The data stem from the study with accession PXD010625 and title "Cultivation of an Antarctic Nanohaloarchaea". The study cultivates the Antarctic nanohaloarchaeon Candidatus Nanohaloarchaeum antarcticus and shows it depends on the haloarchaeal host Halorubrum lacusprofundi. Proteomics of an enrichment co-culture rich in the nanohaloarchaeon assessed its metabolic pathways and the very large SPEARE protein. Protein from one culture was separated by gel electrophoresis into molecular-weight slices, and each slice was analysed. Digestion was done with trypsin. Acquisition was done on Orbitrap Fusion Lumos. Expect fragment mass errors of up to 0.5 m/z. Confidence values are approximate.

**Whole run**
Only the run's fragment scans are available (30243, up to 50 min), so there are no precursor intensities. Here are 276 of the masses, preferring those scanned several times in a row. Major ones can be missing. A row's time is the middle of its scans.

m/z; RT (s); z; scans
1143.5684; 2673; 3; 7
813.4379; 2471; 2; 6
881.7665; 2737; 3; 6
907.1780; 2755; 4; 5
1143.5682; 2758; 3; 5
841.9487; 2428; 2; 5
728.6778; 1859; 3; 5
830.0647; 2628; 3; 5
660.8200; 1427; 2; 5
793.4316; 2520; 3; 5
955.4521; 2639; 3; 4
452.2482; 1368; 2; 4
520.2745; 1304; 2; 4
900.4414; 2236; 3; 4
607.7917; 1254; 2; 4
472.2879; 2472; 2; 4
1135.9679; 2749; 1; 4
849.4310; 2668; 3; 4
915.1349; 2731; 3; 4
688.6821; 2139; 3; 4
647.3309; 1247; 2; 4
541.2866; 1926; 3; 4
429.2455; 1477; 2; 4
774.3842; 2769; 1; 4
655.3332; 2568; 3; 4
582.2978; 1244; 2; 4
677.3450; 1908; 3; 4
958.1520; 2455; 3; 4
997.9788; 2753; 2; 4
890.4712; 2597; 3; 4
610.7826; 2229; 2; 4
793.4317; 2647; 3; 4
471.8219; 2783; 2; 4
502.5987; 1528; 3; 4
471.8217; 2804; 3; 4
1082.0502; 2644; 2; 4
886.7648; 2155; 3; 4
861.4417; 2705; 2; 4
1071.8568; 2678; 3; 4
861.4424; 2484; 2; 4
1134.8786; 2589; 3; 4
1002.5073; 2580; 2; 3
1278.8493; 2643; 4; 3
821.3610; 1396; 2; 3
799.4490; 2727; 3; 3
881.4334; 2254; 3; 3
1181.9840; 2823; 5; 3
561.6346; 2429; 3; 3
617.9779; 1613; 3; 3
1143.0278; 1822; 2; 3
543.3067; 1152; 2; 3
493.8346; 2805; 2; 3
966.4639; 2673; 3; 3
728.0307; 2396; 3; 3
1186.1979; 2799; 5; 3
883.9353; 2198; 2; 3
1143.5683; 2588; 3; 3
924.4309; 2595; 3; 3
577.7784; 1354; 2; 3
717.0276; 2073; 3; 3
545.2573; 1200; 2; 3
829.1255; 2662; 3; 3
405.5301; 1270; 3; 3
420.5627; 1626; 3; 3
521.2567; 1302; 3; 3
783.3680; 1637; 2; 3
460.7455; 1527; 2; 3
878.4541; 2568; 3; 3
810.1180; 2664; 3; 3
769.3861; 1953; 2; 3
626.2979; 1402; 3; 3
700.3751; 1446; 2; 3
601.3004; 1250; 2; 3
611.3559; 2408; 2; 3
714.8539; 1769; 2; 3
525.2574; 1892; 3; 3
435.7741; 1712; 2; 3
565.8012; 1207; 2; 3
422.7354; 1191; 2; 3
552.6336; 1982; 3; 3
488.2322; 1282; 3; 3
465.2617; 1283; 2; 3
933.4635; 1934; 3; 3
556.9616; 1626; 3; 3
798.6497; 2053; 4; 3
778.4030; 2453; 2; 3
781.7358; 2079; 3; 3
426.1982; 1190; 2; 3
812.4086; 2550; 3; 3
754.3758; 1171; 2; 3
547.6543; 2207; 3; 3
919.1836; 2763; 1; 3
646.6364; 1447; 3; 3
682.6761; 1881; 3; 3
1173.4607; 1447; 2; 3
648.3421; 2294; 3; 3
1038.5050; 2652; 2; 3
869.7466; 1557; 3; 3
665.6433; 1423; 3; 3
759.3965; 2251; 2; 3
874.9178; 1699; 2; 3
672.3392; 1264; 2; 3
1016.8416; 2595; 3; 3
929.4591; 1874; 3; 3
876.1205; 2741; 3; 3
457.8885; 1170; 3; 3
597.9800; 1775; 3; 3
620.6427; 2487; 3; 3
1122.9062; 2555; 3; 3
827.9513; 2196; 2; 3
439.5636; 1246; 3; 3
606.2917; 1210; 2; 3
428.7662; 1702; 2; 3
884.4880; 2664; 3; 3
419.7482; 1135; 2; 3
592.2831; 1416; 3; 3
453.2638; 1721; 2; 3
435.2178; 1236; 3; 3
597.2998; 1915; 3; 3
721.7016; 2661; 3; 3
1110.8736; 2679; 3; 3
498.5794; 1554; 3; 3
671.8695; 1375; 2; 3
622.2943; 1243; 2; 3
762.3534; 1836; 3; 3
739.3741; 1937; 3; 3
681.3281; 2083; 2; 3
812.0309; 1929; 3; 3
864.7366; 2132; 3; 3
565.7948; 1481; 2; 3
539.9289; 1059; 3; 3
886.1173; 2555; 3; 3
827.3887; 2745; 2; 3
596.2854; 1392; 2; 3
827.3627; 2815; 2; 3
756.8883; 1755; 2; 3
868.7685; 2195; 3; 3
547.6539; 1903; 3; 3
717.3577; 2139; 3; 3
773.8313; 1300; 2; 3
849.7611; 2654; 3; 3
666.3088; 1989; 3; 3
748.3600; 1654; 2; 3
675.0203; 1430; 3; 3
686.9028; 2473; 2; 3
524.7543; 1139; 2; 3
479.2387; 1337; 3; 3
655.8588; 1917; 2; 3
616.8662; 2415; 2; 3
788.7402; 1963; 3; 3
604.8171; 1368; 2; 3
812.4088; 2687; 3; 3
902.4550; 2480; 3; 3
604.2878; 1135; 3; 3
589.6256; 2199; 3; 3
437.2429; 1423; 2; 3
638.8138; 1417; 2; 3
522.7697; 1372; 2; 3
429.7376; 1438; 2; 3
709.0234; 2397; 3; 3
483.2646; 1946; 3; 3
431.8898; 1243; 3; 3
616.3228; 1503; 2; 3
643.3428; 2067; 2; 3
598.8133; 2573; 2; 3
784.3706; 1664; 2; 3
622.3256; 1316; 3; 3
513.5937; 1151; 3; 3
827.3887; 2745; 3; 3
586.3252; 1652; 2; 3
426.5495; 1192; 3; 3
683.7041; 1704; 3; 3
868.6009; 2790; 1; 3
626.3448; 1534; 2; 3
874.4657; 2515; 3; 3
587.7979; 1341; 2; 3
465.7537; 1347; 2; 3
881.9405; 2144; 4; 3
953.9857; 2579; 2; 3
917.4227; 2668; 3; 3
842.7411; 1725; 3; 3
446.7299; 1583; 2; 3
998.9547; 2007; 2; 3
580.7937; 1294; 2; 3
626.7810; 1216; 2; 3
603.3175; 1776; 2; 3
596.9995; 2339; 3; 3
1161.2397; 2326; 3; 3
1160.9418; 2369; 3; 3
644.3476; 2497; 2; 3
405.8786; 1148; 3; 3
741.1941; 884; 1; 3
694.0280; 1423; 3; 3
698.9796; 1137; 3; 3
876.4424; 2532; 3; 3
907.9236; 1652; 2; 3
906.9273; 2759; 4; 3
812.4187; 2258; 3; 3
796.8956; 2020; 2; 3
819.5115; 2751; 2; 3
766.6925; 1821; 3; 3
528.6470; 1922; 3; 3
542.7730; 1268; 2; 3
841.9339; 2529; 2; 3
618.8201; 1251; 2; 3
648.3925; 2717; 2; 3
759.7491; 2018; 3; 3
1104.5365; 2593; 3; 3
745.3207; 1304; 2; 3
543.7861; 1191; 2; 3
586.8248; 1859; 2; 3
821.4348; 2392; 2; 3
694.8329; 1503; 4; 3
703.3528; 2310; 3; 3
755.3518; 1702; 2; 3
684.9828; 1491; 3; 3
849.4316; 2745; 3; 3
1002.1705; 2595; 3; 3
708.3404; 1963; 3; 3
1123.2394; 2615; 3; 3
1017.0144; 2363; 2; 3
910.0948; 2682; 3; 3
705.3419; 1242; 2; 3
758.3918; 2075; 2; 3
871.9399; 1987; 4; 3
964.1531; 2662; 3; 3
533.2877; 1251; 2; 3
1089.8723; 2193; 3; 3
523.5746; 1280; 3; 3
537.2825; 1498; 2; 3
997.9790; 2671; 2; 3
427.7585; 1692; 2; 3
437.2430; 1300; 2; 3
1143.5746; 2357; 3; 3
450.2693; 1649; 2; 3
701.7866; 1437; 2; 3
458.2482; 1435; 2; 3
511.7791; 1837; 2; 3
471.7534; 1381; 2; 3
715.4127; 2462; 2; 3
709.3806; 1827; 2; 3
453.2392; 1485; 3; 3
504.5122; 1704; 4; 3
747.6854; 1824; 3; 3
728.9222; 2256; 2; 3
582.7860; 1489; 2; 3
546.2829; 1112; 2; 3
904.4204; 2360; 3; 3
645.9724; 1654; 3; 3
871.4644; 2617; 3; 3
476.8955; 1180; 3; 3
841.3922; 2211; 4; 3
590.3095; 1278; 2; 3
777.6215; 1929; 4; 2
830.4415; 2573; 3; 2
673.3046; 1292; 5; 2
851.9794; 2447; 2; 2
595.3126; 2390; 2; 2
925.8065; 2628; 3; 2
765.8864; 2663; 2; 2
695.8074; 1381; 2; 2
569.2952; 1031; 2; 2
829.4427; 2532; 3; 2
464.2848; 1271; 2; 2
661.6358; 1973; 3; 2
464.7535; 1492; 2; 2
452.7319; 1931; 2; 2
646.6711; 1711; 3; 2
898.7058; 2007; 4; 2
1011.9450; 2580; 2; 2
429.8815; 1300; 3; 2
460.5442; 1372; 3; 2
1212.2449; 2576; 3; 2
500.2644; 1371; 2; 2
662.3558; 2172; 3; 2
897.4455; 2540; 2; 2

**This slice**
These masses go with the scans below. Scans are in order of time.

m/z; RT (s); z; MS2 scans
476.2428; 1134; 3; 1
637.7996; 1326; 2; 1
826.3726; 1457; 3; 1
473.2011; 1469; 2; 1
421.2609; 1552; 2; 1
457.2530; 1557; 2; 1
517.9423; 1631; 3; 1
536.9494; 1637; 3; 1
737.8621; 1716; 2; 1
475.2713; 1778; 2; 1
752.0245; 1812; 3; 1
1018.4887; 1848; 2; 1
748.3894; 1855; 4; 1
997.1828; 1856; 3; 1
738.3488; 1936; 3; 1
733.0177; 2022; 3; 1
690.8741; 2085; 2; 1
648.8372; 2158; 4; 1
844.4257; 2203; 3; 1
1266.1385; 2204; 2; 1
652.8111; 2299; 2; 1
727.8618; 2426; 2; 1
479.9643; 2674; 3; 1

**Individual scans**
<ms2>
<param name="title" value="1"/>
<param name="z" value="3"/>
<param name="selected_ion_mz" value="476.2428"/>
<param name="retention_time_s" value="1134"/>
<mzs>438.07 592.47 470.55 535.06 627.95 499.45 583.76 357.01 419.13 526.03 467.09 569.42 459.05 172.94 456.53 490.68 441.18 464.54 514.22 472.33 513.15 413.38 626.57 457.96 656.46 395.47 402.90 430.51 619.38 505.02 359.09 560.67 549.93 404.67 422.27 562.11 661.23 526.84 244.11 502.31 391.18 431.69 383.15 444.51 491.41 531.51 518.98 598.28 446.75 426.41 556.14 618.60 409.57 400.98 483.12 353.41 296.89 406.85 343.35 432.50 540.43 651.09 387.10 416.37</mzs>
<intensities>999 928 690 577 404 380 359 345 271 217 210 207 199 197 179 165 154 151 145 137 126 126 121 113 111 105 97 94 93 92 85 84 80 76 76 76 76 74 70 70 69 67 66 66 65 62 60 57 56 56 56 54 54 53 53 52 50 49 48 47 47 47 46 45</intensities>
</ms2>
Fragment annotation:
  413.38 y7^2
  499.45 y9^2
  535.06 y10^2
  357.01 y10^3
  592.47 y11^2
  395.47 y11^3
  627.95 y12^2
  419.13 y12^3
  656.46 y13^2
  438.07 y13^3
  172.94 b2
  244.11 b3
  359.09 b4
  470.55 parent-H2O^3
Candidates, best first: {"DGADAATPSRRPGR": 0.95}

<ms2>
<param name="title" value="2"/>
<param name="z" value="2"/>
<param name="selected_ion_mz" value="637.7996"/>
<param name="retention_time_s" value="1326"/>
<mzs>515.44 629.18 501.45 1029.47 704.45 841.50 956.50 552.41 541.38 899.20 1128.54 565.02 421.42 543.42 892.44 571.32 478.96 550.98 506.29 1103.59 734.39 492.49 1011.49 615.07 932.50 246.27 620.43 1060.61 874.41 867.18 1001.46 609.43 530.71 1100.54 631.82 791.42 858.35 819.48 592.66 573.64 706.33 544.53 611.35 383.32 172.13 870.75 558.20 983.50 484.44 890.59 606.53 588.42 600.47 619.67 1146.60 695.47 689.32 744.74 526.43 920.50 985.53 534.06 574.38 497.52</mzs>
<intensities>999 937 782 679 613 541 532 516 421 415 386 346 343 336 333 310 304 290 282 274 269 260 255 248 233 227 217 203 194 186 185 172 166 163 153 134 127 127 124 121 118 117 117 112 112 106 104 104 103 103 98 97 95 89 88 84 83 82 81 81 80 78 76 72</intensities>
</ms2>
Fragment annotation:
  246.27 y2
  383.32 y3
  484.44 y4
  541.38 y5
  704.45 y6
  841.50 y7
  421.42 y7^2
  956.50 y8
  478.96 y8^2
  1103.59 y9
  552.41 y9^2
  609.43 y10^2
  172.13 b2
  571.32 b5
  734.39 b6
  791.42 b7
  892.44 b8
  1029.47 b9
  515.44 b9^2
  1128.54 b10
  565.02 b10^2
  874.41 b8-H2O
  1011.49 b9-H2O
  706.33 a6
  1001.46 a9
  1100.54 a10
  629.18 parent-H2O^2
Candidates, best first: {"GNFDHYGTHVK": 0.99}

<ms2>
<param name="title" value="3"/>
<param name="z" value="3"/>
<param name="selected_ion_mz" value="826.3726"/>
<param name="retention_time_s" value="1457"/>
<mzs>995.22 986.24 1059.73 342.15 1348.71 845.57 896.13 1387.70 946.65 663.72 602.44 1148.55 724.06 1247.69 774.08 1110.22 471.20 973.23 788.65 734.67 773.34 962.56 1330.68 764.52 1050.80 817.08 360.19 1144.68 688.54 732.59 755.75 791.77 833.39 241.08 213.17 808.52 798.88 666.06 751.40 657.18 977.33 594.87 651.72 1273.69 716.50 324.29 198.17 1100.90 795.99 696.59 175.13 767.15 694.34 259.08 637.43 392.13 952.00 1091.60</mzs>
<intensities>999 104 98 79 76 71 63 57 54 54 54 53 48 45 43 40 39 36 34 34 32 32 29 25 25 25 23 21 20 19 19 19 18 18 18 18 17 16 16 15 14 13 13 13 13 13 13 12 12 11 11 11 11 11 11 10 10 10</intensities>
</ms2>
Fragment annotation:
  602.44 y6
  724.06 y15^2
  896.13 y18^2
  946.65 y19^2
  995.22 y20^2
  1059.73 y21^2
  1110.22 y22^2
  360.19 b3
  817.08 b15^2
  986.24 y20-H2O^2
  1050.80 y21-H2O^2
  471.20 b4-H2O
Candidates, best first: {"[+42.0106]-SETEPTTNEATSARDGADAATPSR": 0.99}

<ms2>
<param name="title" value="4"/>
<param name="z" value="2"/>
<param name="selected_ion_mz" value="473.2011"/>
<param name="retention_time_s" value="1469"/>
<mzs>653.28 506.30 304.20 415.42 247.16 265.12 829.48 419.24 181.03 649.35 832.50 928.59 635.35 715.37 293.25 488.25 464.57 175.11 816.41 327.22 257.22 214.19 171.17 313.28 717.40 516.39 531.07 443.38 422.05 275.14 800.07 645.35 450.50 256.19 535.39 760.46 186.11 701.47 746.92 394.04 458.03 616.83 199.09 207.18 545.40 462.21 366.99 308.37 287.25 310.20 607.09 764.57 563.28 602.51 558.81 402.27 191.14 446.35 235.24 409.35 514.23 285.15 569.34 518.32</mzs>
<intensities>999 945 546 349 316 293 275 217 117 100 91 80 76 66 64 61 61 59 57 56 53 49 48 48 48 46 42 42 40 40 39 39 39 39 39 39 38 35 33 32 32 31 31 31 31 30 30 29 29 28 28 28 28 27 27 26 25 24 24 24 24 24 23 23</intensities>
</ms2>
Fragment annotation:
  175.11 y1
  304.20 y2
  419.24 y3
  506.30 y4
  653.28 y5
  816.41 y6
  293.25 b2
  287.25 y2-NH3
  402.27 y3-NH3
  488.25 y4-H2O
  635.35 y5-H2O
  275.14 b2-H2O
  265.12 a2
Candidates, best first: {"EYFSDER": 0.98}

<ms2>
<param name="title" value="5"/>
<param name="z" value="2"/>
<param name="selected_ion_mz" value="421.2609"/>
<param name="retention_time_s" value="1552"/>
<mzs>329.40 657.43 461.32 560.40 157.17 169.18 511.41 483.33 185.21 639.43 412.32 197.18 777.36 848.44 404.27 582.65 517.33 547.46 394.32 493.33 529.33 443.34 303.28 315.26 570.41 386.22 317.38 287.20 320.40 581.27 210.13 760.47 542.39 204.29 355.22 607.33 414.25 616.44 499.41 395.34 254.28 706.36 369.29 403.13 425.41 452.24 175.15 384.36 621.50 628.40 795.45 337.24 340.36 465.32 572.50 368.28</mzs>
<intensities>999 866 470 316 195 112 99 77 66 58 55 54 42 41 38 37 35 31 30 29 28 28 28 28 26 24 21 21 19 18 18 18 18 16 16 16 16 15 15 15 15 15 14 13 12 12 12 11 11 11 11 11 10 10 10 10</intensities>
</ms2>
Fragment annotation:
  303.28 y3
  404.27 y4
  461.32 y5
  560.40 y6
  657.43 y7
  329.40 y7^2
  185.21 b2
  443.34 y5-H2O
  639.43 y7-H2O
  157.17 a2
  511.41 a6
  412.32 parent-H2O^2
Candidates, best first: {"ALPVGTGVK": 0.95}

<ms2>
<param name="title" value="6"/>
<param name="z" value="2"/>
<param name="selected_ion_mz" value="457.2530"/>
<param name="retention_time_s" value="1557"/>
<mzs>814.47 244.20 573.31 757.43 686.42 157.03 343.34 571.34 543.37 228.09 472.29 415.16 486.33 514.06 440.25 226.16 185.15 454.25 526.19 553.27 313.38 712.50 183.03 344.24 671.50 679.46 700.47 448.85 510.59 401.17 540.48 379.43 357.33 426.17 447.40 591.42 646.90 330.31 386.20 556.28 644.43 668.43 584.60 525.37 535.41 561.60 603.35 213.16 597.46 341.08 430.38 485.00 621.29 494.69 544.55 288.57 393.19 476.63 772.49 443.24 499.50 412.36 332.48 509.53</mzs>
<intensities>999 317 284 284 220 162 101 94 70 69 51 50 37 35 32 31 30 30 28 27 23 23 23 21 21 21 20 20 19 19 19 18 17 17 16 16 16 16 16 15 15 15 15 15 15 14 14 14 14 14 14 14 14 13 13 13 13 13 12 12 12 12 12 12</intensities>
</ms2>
Fragment annotation:
  244.20 y2
  343.34 y3
  573.31 y5
  686.42 y6
  757.43 y7
  814.47 y8
  157.03 b2
  228.09 b3
  571.34 b6
  226.16 y2-H2O
  440.25 y4-H2O
  553.27 b6-H2O
  543.37 a6
Candidates, best first: {"VGAIDDVPK": 0.99}

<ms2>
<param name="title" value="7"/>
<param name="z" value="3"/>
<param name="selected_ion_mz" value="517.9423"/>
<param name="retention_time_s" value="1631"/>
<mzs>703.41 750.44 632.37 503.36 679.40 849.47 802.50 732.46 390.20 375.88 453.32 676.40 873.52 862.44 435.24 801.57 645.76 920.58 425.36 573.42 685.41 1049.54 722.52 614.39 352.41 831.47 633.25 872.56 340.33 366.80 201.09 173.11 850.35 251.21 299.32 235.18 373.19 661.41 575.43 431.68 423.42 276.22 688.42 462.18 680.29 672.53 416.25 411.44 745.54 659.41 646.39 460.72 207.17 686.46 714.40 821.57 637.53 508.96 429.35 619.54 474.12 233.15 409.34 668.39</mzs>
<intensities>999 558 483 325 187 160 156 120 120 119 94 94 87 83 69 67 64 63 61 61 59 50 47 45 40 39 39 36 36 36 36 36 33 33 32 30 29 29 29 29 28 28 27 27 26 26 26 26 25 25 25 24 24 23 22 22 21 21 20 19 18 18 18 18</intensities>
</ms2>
Fragment annotation:
  276.22 y2
  390.20 y3
  503.36 y4
  632.37 y5
  703.41 y6
  802.50 y7
  873.52 y8
  251.21 b2
  453.32 b4
  679.40 b6
  750.44 b7
  375.88 b7^2
  849.47 b8
  920.58 b9
  1049.54 b10
  373.19 y3-NH3
  614.39 y5-H2O
  685.41 y6-H2O
  233.15 b2-H2O
  435.24 b4-H2O
  661.41 b6-H2O
  732.46 b7-H2O
  831.47 b8-H2O
  633.25 y5+i
  680.29 b6+i
  850.35 b8+i
Candidates, best first: {"LHTTPEAVAELNTR": 0.99}

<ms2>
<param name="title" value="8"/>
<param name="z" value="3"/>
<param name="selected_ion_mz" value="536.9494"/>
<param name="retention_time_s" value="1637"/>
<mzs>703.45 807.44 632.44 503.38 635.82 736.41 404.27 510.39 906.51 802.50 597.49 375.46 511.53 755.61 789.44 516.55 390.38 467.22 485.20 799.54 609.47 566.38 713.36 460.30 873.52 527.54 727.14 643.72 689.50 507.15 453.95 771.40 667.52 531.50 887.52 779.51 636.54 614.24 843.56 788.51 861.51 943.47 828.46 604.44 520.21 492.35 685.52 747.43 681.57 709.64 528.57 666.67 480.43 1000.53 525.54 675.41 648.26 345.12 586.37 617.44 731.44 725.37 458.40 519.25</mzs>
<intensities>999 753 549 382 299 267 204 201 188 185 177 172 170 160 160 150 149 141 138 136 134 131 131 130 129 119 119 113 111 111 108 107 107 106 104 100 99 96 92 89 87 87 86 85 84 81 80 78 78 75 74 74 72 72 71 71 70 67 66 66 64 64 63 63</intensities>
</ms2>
Fragment annotation:
  390.38 y3
  503.38 y4
  632.44 y5
  703.45 y6
  802.50 y7
  873.52 y8
  510.39 b4
  736.41 b6
  807.44 b7
  404.27 b7^2
  906.51 b8
  453.95 b8^2
  667.52 b12^2
  685.52 y6-H2O
  492.35 b4-H2O
  789.44 b7-H2O
  480.43 b9-H2O^2
Candidates, best first: {"LH[+57.0215]TTPEAVAELNTR": 0.35, "[+57.0215]-LHTTPEAVAELNTR": 0.35}

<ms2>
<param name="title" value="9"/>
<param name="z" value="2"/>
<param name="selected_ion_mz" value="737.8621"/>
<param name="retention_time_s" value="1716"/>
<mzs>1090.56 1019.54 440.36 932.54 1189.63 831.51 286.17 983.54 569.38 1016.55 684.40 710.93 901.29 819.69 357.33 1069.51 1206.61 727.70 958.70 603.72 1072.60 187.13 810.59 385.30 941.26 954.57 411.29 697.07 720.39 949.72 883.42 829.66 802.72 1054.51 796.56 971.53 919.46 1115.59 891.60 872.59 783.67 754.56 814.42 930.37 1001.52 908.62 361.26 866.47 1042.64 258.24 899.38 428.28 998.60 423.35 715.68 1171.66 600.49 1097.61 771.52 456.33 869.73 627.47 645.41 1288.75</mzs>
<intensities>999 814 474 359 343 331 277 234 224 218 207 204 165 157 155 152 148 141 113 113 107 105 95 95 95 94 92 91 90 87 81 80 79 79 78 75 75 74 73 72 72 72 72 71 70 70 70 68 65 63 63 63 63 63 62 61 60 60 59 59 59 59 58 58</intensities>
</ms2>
Fragment annotation:
  440.36 y4
  569.38 y5
  684.40 y6
  831.51 y7
  932.54 y8
  1019.54 y9
  1090.56 y10
  1189.63 y11
  1288.75 y12
  187.13 b2
  286.17 b3
  385.30 b4
  456.33 b5
  423.35 y4-NH3
  814.42 y7-NH3
  1001.52 y9-H2O
  1072.60 y10-H2O
  1171.66 y11-H2O
  1115.59 b11-NH3
  258.24 a3
  357.33 a4
  428.28 a5
Candidates, best first: {"GEVVASTFDEPPAR": 0.99}

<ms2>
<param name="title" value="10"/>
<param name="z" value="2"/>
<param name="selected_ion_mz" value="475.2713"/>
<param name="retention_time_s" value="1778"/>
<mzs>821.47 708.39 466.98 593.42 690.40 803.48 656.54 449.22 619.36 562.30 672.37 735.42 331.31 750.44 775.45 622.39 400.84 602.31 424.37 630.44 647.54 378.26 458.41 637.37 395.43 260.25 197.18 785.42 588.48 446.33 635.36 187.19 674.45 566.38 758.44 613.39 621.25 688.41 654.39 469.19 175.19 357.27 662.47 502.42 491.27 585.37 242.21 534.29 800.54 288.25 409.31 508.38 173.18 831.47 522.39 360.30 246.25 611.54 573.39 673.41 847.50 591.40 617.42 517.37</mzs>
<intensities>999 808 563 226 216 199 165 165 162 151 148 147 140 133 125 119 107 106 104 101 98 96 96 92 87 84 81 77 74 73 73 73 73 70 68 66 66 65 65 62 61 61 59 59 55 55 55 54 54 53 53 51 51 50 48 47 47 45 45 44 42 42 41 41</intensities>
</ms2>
Fragment annotation:
  260.25 y2
  331.31 y3
  446.33 y4
  593.42 y5
  708.39 y6
  821.47 y7
  357.27 b3
  619.36 b5
  690.40 b6
  803.48 b7
  602.31 b5-NH3
  672.37 b6-H2O
  785.42 b7-H2O
  591.40 a5
  775.45 a7
Candidates, best first: {"KLDFDALK": 0.99}

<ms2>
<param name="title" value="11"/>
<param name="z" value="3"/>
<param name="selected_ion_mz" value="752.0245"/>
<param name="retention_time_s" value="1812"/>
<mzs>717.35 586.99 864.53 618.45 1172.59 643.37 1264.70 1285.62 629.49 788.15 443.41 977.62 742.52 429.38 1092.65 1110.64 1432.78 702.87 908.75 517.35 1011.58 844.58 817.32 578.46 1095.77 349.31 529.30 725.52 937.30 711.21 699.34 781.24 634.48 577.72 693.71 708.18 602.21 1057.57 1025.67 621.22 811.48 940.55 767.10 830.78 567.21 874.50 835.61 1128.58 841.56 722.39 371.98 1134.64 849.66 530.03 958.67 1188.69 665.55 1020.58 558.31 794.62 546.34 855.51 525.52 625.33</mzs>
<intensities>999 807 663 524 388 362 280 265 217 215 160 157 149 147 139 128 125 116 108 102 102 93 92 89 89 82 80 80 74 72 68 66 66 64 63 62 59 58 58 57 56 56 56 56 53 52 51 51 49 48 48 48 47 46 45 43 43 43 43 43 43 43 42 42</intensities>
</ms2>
Fragment annotation:
  517.35 y4
  618.45 y5
  864.53 y7
  977.62 y8
  1092.65 y9
  1264.70 y11
  529.30 b5
  699.34 b6-H2O
  717.35 b6 or y6
Candidates, best first: {"VGDRTM[+57.0215]IC[+57.0215]GDDLFVTNVER": 0.30, "[+57.0215]-VGDRTMIC[+57.0215]GDDLFVTNVER": 0.20, "VGD[+57.0215]RTMIC[+57.0215]GDDLFVTNVER": 0.10, "VGDRTMIC[+57.0215]GD[+57.0215]DLFVTNVER": 0.10}

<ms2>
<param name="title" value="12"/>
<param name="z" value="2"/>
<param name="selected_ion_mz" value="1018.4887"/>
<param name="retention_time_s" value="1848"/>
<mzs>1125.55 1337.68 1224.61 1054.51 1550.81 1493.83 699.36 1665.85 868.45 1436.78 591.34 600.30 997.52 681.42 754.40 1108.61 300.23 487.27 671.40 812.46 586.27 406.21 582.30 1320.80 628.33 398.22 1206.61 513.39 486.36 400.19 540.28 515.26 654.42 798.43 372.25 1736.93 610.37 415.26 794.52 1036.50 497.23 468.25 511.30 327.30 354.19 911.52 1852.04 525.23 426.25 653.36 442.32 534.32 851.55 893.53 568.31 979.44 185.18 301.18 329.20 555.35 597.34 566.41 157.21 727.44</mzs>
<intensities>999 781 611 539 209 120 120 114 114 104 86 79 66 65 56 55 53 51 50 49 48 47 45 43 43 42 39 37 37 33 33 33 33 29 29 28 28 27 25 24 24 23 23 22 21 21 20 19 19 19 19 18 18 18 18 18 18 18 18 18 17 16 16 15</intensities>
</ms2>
Fragment annotation:
  406.21 y4
  534.32 y5
  591.34 y6
  754.40 y7
  868.45 y8
  997.52 y9
  1054.51 y10
  1125.55 y11
  1224.61 y12
  1337.68 y13
  1436.78 y14
  1493.83 y15
  1550.81 y16
  1665.85 y17
  1736.93 y18
  185.18 b2
  300.23 b3
  486.36 b5
  600.30 b7
  699.36 b8
  812.46 b9
  911.52 b10
  979.44 y9-H2O
  1036.50 y10-H2O
  1108.61 y11-NH3
  1206.61 y12-H2O
  1320.80 y13-NH3
  354.19 b4-NH3
  468.25 b5-H2O
  582.30 b7-H2O
  681.42 b8-H2O
  794.52 b9-H2O
  893.53 b10-H2O
  515.26 a6
  671.40 a8
Candidates, best first: {"ALDADGGVLVAGENYGQGSSR": 0.99}

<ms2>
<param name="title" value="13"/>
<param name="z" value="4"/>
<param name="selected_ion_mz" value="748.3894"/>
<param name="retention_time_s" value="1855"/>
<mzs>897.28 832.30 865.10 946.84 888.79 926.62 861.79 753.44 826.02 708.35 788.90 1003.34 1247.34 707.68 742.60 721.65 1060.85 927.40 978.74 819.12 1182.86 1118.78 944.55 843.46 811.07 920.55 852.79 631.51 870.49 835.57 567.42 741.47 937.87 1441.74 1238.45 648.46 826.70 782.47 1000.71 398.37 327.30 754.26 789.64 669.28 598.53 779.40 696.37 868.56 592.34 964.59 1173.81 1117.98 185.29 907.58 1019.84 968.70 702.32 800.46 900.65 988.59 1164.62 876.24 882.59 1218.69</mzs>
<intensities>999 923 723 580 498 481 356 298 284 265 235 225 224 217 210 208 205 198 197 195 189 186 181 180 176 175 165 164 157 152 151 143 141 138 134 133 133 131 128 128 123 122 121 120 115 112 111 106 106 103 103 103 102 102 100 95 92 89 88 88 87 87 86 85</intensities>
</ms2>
Fragment annotation:
  964.59 y8
  753.44 y13^2
  811.07 y14^2
  861.79 y15^2
  897.28 y16^2
  946.84 y17^2
  631.51 y17^3
  1003.34 y18^2
  669.28 y18^3
  1060.85 y19^2
  707.68 y19^3
  1117.98 y20^2
  1182.86 y21^2
  788.90 y21^3
  1247.34 y22^2
  865.10 y23^3
  888.79 y24^3
  327.30 b3
  398.37 b4
  870.49 b8
  185.29 a2
  926.62 y25^3 or b18-H2O^2
Candidates, best first: {"VLNAVEEDDLVATDQSGIRVNPPERPR as its M+1 isotope": 0.99}

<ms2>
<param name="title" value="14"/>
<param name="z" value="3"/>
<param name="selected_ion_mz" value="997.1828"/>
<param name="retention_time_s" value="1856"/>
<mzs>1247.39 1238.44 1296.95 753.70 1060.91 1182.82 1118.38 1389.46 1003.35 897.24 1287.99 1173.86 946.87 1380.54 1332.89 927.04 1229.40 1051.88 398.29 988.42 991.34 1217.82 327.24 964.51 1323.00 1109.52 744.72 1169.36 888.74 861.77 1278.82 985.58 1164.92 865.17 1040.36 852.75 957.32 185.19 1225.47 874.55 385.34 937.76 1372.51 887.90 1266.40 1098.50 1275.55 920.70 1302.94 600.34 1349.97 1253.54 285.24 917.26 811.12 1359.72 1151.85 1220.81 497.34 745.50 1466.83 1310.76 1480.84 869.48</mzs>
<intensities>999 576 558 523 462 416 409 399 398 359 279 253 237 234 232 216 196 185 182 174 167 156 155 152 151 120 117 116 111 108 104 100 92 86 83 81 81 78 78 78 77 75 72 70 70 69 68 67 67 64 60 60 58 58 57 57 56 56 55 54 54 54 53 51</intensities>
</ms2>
Fragment annotation:
  964.51 y8
  753.70 y13^2
  811.12 y14^2
  861.77 y15^2
  897.24 y16^2
  946.87 y17^2
  1003.35 y18^2
  1060.91 y19^2
  1118.38 y20^2
  1182.82 y21^2
  1247.39 y22^2
  1296.95 y23^2
  1389.46 y25^2
  327.24 b3
  398.29 b4
  497.34 b5
  985.58 b9
  1098.50 b10
  744.72 y13-H2O^2
  937.76 y17-H2O^2
  1051.88 y19-H2O^2
  1173.86 y21-H2O^2
  1466.83 b14-H2O
  185.19 a2
  865.17 y23^3 or y7
  888.74 y24^3 or y16-NH3^2
  991.34 parent-H2O^3
Candidates, best first: {"VLNAVEEDDLVATDQSGIRVNPPERPR": 0.99}

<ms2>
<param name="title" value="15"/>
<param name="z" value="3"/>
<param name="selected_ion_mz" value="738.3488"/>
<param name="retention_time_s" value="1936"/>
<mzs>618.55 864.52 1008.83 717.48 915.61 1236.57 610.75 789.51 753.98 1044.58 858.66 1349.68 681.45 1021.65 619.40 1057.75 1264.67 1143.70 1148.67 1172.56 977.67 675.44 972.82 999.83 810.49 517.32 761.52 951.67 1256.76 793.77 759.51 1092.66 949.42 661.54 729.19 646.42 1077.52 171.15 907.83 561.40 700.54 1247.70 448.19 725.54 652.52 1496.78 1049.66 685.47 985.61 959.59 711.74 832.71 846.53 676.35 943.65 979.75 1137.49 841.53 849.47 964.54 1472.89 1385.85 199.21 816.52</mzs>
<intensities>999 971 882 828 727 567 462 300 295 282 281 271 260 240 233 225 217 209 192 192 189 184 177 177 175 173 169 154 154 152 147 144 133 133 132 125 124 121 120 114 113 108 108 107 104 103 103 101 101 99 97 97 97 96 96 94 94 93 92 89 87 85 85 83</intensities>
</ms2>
Fragment annotation:
  517.32 y4
  618.55 y5
  717.48 y6
  864.52 y7
  977.67 y8
  1092.66 y9
  1264.67 y11
  1057.75 y18^2
  789.51 b7
  949.42 b8
  561.40 b10^2
  1236.57 b11
  1349.68 b12
  675.44 b12^2
  1496.78 b13
  846.53 y7-H2O
  959.59 y8-H2O
  1247.70 y11-NH3
  761.52 a7
  619.40 y5+i
Candidates, best first: {"VGDRTM[+15.9949]IC[+57.0215]GDDLFVTNVER": 0.99}

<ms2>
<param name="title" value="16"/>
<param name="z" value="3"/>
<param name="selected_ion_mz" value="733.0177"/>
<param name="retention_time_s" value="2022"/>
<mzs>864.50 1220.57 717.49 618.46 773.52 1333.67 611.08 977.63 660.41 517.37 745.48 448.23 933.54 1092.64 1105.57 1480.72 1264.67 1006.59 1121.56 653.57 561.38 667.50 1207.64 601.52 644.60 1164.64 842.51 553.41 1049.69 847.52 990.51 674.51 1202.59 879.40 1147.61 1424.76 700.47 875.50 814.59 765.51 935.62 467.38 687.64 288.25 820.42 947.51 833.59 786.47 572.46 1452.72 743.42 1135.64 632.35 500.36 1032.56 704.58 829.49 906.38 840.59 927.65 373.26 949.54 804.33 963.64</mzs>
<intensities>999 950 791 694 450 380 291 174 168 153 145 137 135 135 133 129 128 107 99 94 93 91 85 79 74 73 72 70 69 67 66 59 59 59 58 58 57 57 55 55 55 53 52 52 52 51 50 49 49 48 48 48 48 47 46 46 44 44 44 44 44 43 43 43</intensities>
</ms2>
Compared with scan 15, this peptide measures about 15.99 Da lighter. Shared peaks include that scan's y4, y5, y6, y7, y8, y9 and y11. Shifted by that mass, divided by the ion's charge: scan 15's b7 to 773.52, b8 to 933.54, b10^2 to 553.41, b11 to 1220.57, b12 to 1333.67.
Fragment annotation:
  517.37 y4
  618.46 y5
  717.49 y6
  864.50 y7
  977.63 y8
  1092.64 y9
  1207.64 y10
  1264.67 y11
  1424.76 y12
  963.64 y16^2
  1049.69 y18^2
  660.41 b6
  773.52 b7
  933.54 b8
  467.38 b8^2
  990.51 b9
  1105.57 b10
  553.41 b10^2
  1220.57 b11
  611.08 b11^2
  1333.67 b12
  667.50 b12^2
  1480.72 b13
  947.51 b17^2
  500.36 y4-NH3
  847.52 y7-NH3
  1202.59 b11-H2O
  745.48 a7
Candidates, best first: {"VGDRTMIC[+57.0215]GDDLFVTNVER": 0.99}

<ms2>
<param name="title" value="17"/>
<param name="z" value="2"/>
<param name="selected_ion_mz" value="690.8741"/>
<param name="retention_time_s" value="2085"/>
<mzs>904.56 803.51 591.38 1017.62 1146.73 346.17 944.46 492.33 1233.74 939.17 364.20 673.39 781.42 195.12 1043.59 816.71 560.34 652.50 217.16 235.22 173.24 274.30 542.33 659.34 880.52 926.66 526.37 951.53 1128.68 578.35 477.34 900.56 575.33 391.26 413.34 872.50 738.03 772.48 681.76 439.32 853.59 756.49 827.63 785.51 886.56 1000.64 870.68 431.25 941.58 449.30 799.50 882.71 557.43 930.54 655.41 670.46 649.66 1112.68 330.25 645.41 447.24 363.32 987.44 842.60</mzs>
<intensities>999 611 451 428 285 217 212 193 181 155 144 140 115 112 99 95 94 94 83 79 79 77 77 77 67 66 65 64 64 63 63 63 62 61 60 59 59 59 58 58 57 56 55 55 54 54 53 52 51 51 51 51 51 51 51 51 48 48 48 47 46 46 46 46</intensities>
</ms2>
Fragment annotation:
  391.26 y3
  492.33 y4
  591.38 y5
  803.51 y7
  904.56 y8
  1017.62 y9
  1146.73 y10
  1233.74 y11
  235.22 b2
  364.20 b3
  477.34 b4
  578.35 b5
  785.51 y7-H2O
  886.56 y8-H2O
  1000.64 y9-NH3
  1128.68 y10-H2O
  217.16 b2-H2O
  346.17 b3-H2O
  560.34 b5-H2O
  772.48 b7-H2O
  449.30 a4
  673.39 b6-H2O or y6-NH3
Candidates, best first: {"FSELTLVVTSER": 0.98}

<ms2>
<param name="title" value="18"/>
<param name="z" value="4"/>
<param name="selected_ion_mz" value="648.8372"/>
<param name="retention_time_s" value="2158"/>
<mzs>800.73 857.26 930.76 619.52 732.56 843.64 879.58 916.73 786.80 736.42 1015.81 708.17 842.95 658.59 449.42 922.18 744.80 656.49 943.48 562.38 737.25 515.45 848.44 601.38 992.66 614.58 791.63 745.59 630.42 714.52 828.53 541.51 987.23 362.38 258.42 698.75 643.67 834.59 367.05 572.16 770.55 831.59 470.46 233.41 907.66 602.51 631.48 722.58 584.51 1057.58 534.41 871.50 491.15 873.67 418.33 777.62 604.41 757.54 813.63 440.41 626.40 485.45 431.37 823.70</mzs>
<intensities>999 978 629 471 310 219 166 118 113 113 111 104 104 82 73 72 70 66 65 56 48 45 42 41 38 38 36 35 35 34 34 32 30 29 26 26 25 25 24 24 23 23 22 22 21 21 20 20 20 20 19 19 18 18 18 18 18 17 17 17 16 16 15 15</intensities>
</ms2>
Fragment annotation:
  362.38 y4
  449.42 y5
  562.38 y6
  619.52 y7
  732.56 y8
  879.58 y9
  992.66 y10
  470.46 b4
  541.51 b5
  656.49 b6
  828.53 b8
  943.48 b9
  658.59 b12^2
  708.17 b13^2
  736.42 b14^2
  800.73 b15^2
  857.26 b16^2
  930.76 b17^2
  1015.81 b19^2
  714.52 y8-H2O
Candidates, best first: {"RVTLADGDDTRDVGQ[+0.9840]LFLGLSGTGK": 0.80, "RVTLADGDDTR[+0.9840]DVGQLFLGLSGTGK": 0.10}

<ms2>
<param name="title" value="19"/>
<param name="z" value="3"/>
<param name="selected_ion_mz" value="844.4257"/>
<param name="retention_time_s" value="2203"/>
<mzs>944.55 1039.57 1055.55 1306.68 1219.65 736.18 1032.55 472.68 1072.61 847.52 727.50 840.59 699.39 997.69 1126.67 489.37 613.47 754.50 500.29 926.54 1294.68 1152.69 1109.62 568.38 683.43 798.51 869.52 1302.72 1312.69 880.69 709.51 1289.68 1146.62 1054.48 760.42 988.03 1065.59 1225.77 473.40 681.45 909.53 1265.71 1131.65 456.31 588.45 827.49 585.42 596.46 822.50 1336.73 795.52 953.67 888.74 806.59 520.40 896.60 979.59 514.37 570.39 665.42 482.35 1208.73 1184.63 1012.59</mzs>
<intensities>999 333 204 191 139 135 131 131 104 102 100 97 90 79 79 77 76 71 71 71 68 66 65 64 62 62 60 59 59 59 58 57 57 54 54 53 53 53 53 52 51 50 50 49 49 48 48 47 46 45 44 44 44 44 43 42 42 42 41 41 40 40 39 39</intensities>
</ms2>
Fragment annotation:
  489.37 y5
  588.45 y6
  847.52 y8
  944.55 y9
  472.68 y9^2
  1072.61 y10
  1219.65 y11
  1306.68 y12
  500.29 b5
  613.47 b6
  727.50 b7
  840.59 b8
  1012.59 b10
  1126.67 b11
  1225.77 b12
  1312.69 b13
  570.39 y6-H2O
  926.54 y9-H2O
  1055.55 y10-NH3
  482.35 b5-H2O
  709.51 b7-H2O
  1109.62 b11-NH3
Candidates, best first: {"VETGILNIGDNVSFQPSD[+57.0215]VGGEVK": 0.65, "VETGILNIGDNVSFQPSDVGGE[+57.0215]VK": 0.05}

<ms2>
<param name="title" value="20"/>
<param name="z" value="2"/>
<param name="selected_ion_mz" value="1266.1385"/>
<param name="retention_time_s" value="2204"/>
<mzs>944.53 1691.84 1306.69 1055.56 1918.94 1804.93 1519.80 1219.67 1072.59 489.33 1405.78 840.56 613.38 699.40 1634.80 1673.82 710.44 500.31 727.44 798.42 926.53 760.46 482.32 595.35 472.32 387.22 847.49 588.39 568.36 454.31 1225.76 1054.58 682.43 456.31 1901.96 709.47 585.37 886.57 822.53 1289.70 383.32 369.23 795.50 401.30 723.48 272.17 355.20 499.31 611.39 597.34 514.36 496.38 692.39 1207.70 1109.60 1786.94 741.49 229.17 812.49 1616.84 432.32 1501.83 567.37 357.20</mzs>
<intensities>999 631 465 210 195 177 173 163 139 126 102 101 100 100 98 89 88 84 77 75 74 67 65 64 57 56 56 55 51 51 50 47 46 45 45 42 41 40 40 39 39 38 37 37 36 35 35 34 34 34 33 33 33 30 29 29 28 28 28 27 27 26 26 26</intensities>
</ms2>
Fragment annotation:
  432.32 y4
  489.33 y5
  588.39 y6
  760.46 y7
  847.49 y8
  944.53 y9
  1072.59 y10
  1219.67 y11
  1306.69 y12
  1405.78 y13
  1519.80 y14
  1634.80 y15
  1691.84 y16
  1804.93 y17
  1918.94 y18
  387.22 b4
  500.31 b5
  613.38 b6
  727.44 b7
  840.56 b8
  1225.76 b12
  357.20 y3-H2O
  926.53 y9-H2O
  1054.58 y10-H2O
  1055.56 y10-NH3
  1289.70 y12-NH3
  1501.83 y14-H2O
  1616.84 y15-H2O
  1673.82 y16-H2O
  1786.94 y17-H2O
  1901.96 y18-NH3
  369.23 b4-H2O
  482.32 b5-H2O
  595.35 b6-H2O
  709.47 b7-H2O
  710.44 b7-NH3
  822.53 b8-H2O
  1109.60 b11-NH3
  1207.70 b12-H2O
  585.37 a6
  699.40 a7
  812.49 a8
Candidates, best first: {"VETGILNIGDNVSFQPSD[+57.0215]VGGEVK": 0.75}

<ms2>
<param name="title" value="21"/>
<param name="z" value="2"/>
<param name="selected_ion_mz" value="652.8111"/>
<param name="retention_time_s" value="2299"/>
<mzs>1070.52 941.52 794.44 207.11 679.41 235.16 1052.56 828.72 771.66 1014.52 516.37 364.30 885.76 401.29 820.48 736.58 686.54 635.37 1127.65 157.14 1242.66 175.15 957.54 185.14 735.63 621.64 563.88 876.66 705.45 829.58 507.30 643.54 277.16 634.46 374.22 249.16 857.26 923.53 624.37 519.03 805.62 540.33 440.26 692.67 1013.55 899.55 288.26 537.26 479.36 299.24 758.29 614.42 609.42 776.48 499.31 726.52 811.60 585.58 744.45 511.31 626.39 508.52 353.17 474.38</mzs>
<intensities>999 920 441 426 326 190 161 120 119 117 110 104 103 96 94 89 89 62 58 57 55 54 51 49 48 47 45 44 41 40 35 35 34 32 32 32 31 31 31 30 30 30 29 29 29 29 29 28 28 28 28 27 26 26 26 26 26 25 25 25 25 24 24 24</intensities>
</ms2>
Fragment annotation:
  175.15 y1
  288.26 y2
  401.29 y3
  516.37 y4
  679.41 y5
  794.44 y6
  941.52 y7
  1070.52 y8
  609.42 y9^2
  235.16 b2
  364.30 b3
  511.31 b4
  626.39 b5
  157.14 y1-H2O
  499.31 y4-NH3
  776.48 y6-H2O
  923.53 y7-H2O
  1052.56 y8-H2O
  207.11 a2
Candidates, best first: {"SFEFDYDLLR": 0.99}

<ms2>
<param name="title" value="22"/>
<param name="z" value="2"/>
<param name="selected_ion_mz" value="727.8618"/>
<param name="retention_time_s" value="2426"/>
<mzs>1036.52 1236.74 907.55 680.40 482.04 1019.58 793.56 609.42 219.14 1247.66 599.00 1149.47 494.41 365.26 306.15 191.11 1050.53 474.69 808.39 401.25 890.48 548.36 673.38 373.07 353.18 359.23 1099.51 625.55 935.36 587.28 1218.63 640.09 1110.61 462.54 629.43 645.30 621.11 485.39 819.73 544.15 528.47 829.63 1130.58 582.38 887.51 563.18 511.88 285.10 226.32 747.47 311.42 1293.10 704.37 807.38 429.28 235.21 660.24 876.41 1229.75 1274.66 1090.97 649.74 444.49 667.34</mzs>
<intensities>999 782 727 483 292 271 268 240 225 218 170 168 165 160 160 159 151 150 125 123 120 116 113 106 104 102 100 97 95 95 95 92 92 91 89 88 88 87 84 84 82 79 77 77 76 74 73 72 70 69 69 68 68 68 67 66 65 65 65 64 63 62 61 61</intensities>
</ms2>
Fragment annotation:
  365.26 y3
  494.41 y4
  609.42 y5
  680.40 y6
  793.56 y7
  907.55 y8
  1036.52 y9
  1149.47 y10
  1236.74 y11
  219.14 b2
  306.15 b3
  548.36 b5
  890.48 y8-NH3
  1019.58 y9-NH3
  1218.63 y11-H2O
  401.25 b4-H2O
  645.30 b6-NH3
  829.63 b8-NH3
  191.11 a2
  747.47 a7
Candidates, best first: {"AFSLENLADEFAK": 0.99}

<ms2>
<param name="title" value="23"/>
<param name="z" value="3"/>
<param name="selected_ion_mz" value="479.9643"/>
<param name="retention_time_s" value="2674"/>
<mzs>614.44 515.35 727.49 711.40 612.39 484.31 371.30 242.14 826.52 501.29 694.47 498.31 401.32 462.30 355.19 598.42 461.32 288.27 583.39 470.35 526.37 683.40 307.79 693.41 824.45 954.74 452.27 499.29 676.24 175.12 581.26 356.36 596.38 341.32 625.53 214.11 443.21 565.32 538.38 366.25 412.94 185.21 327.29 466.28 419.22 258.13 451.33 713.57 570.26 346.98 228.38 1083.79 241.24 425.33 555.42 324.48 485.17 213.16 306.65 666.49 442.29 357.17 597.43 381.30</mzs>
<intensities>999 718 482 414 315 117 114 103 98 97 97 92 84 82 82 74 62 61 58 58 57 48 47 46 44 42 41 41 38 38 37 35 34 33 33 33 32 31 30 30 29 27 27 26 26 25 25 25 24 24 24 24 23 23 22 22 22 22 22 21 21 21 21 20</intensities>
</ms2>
Fragment annotation:
  175.12 y1
  288.27 y2
  401.32 y3
  515.35 y4
  614.44 y5
  727.49 y6
  826.52 y7
  954.74 y8
  1083.79 y9
  242.14 b2
  355.19 b3
  484.31 b4
  612.39 b5
  711.40 b6
  824.45 b7
  462.30 b8^2
  498.31 y4-NH3
  596.38 y5-H2O
  466.28 b4-H2O
  693.41 b6-H2O
  694.47 b6-NH3
  214.11 a2
  327.29 a3
  485.17 b4+i
  499.29 y4-NH3+i
Candidates, best first: {"IQIEQVLVNLIR": 0.99}

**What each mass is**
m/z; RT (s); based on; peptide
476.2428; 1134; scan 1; DGADAATPSRRPGR
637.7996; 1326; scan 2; GNFDHYGTHVK
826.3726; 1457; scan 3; [+42.0106]-SETEPTTNEATSARDGADAATPSR
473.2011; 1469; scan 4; EYFSDER
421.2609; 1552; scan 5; ALPVGTGVK
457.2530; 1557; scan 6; VGAIDDVPK
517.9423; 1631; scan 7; LHTTPEAVAELNTR
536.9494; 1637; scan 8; LH[+57.0215]TTPEAVAELNTR (only a guess)
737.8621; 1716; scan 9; GEVVASTFDEPPAR
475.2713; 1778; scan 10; KLDFDALK
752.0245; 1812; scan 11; VGDRTM[+57.0215]IC[+57.0215]GDDLFVTNVER (only a guess)
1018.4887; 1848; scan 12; ALDADGGVLVAGENYGQGSSR
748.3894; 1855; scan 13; VLNAVEEDDLVATDQSGIRVNPPERPR as its M+1 isotope
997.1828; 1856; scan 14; VLNAVEEDDLVATDQSGIRVNPPERPR
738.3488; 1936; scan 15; VGDRTM[+15.9949]IC[+57.0215]GDDLFVTNVER
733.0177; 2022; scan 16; VGDRTMIC[+57.0215]GDDLFVTNVER
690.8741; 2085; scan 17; FSELTLVVTSER
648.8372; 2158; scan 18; RVTLADGDDTRDVGQ[+0.9840]LFLGLSGTGK (site uncertain)
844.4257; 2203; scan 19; VETGILNIGDNVSFQPSD[+57.0215]VGGEVK (uncertain)
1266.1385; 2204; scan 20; VETGILNIGDNVSFQPSD[+57.0215]VGGEVK (uncertain)
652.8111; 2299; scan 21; SFEFDYDLLR
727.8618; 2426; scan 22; AFSLENLADEFAK
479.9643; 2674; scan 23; IQIEQVLVNLIR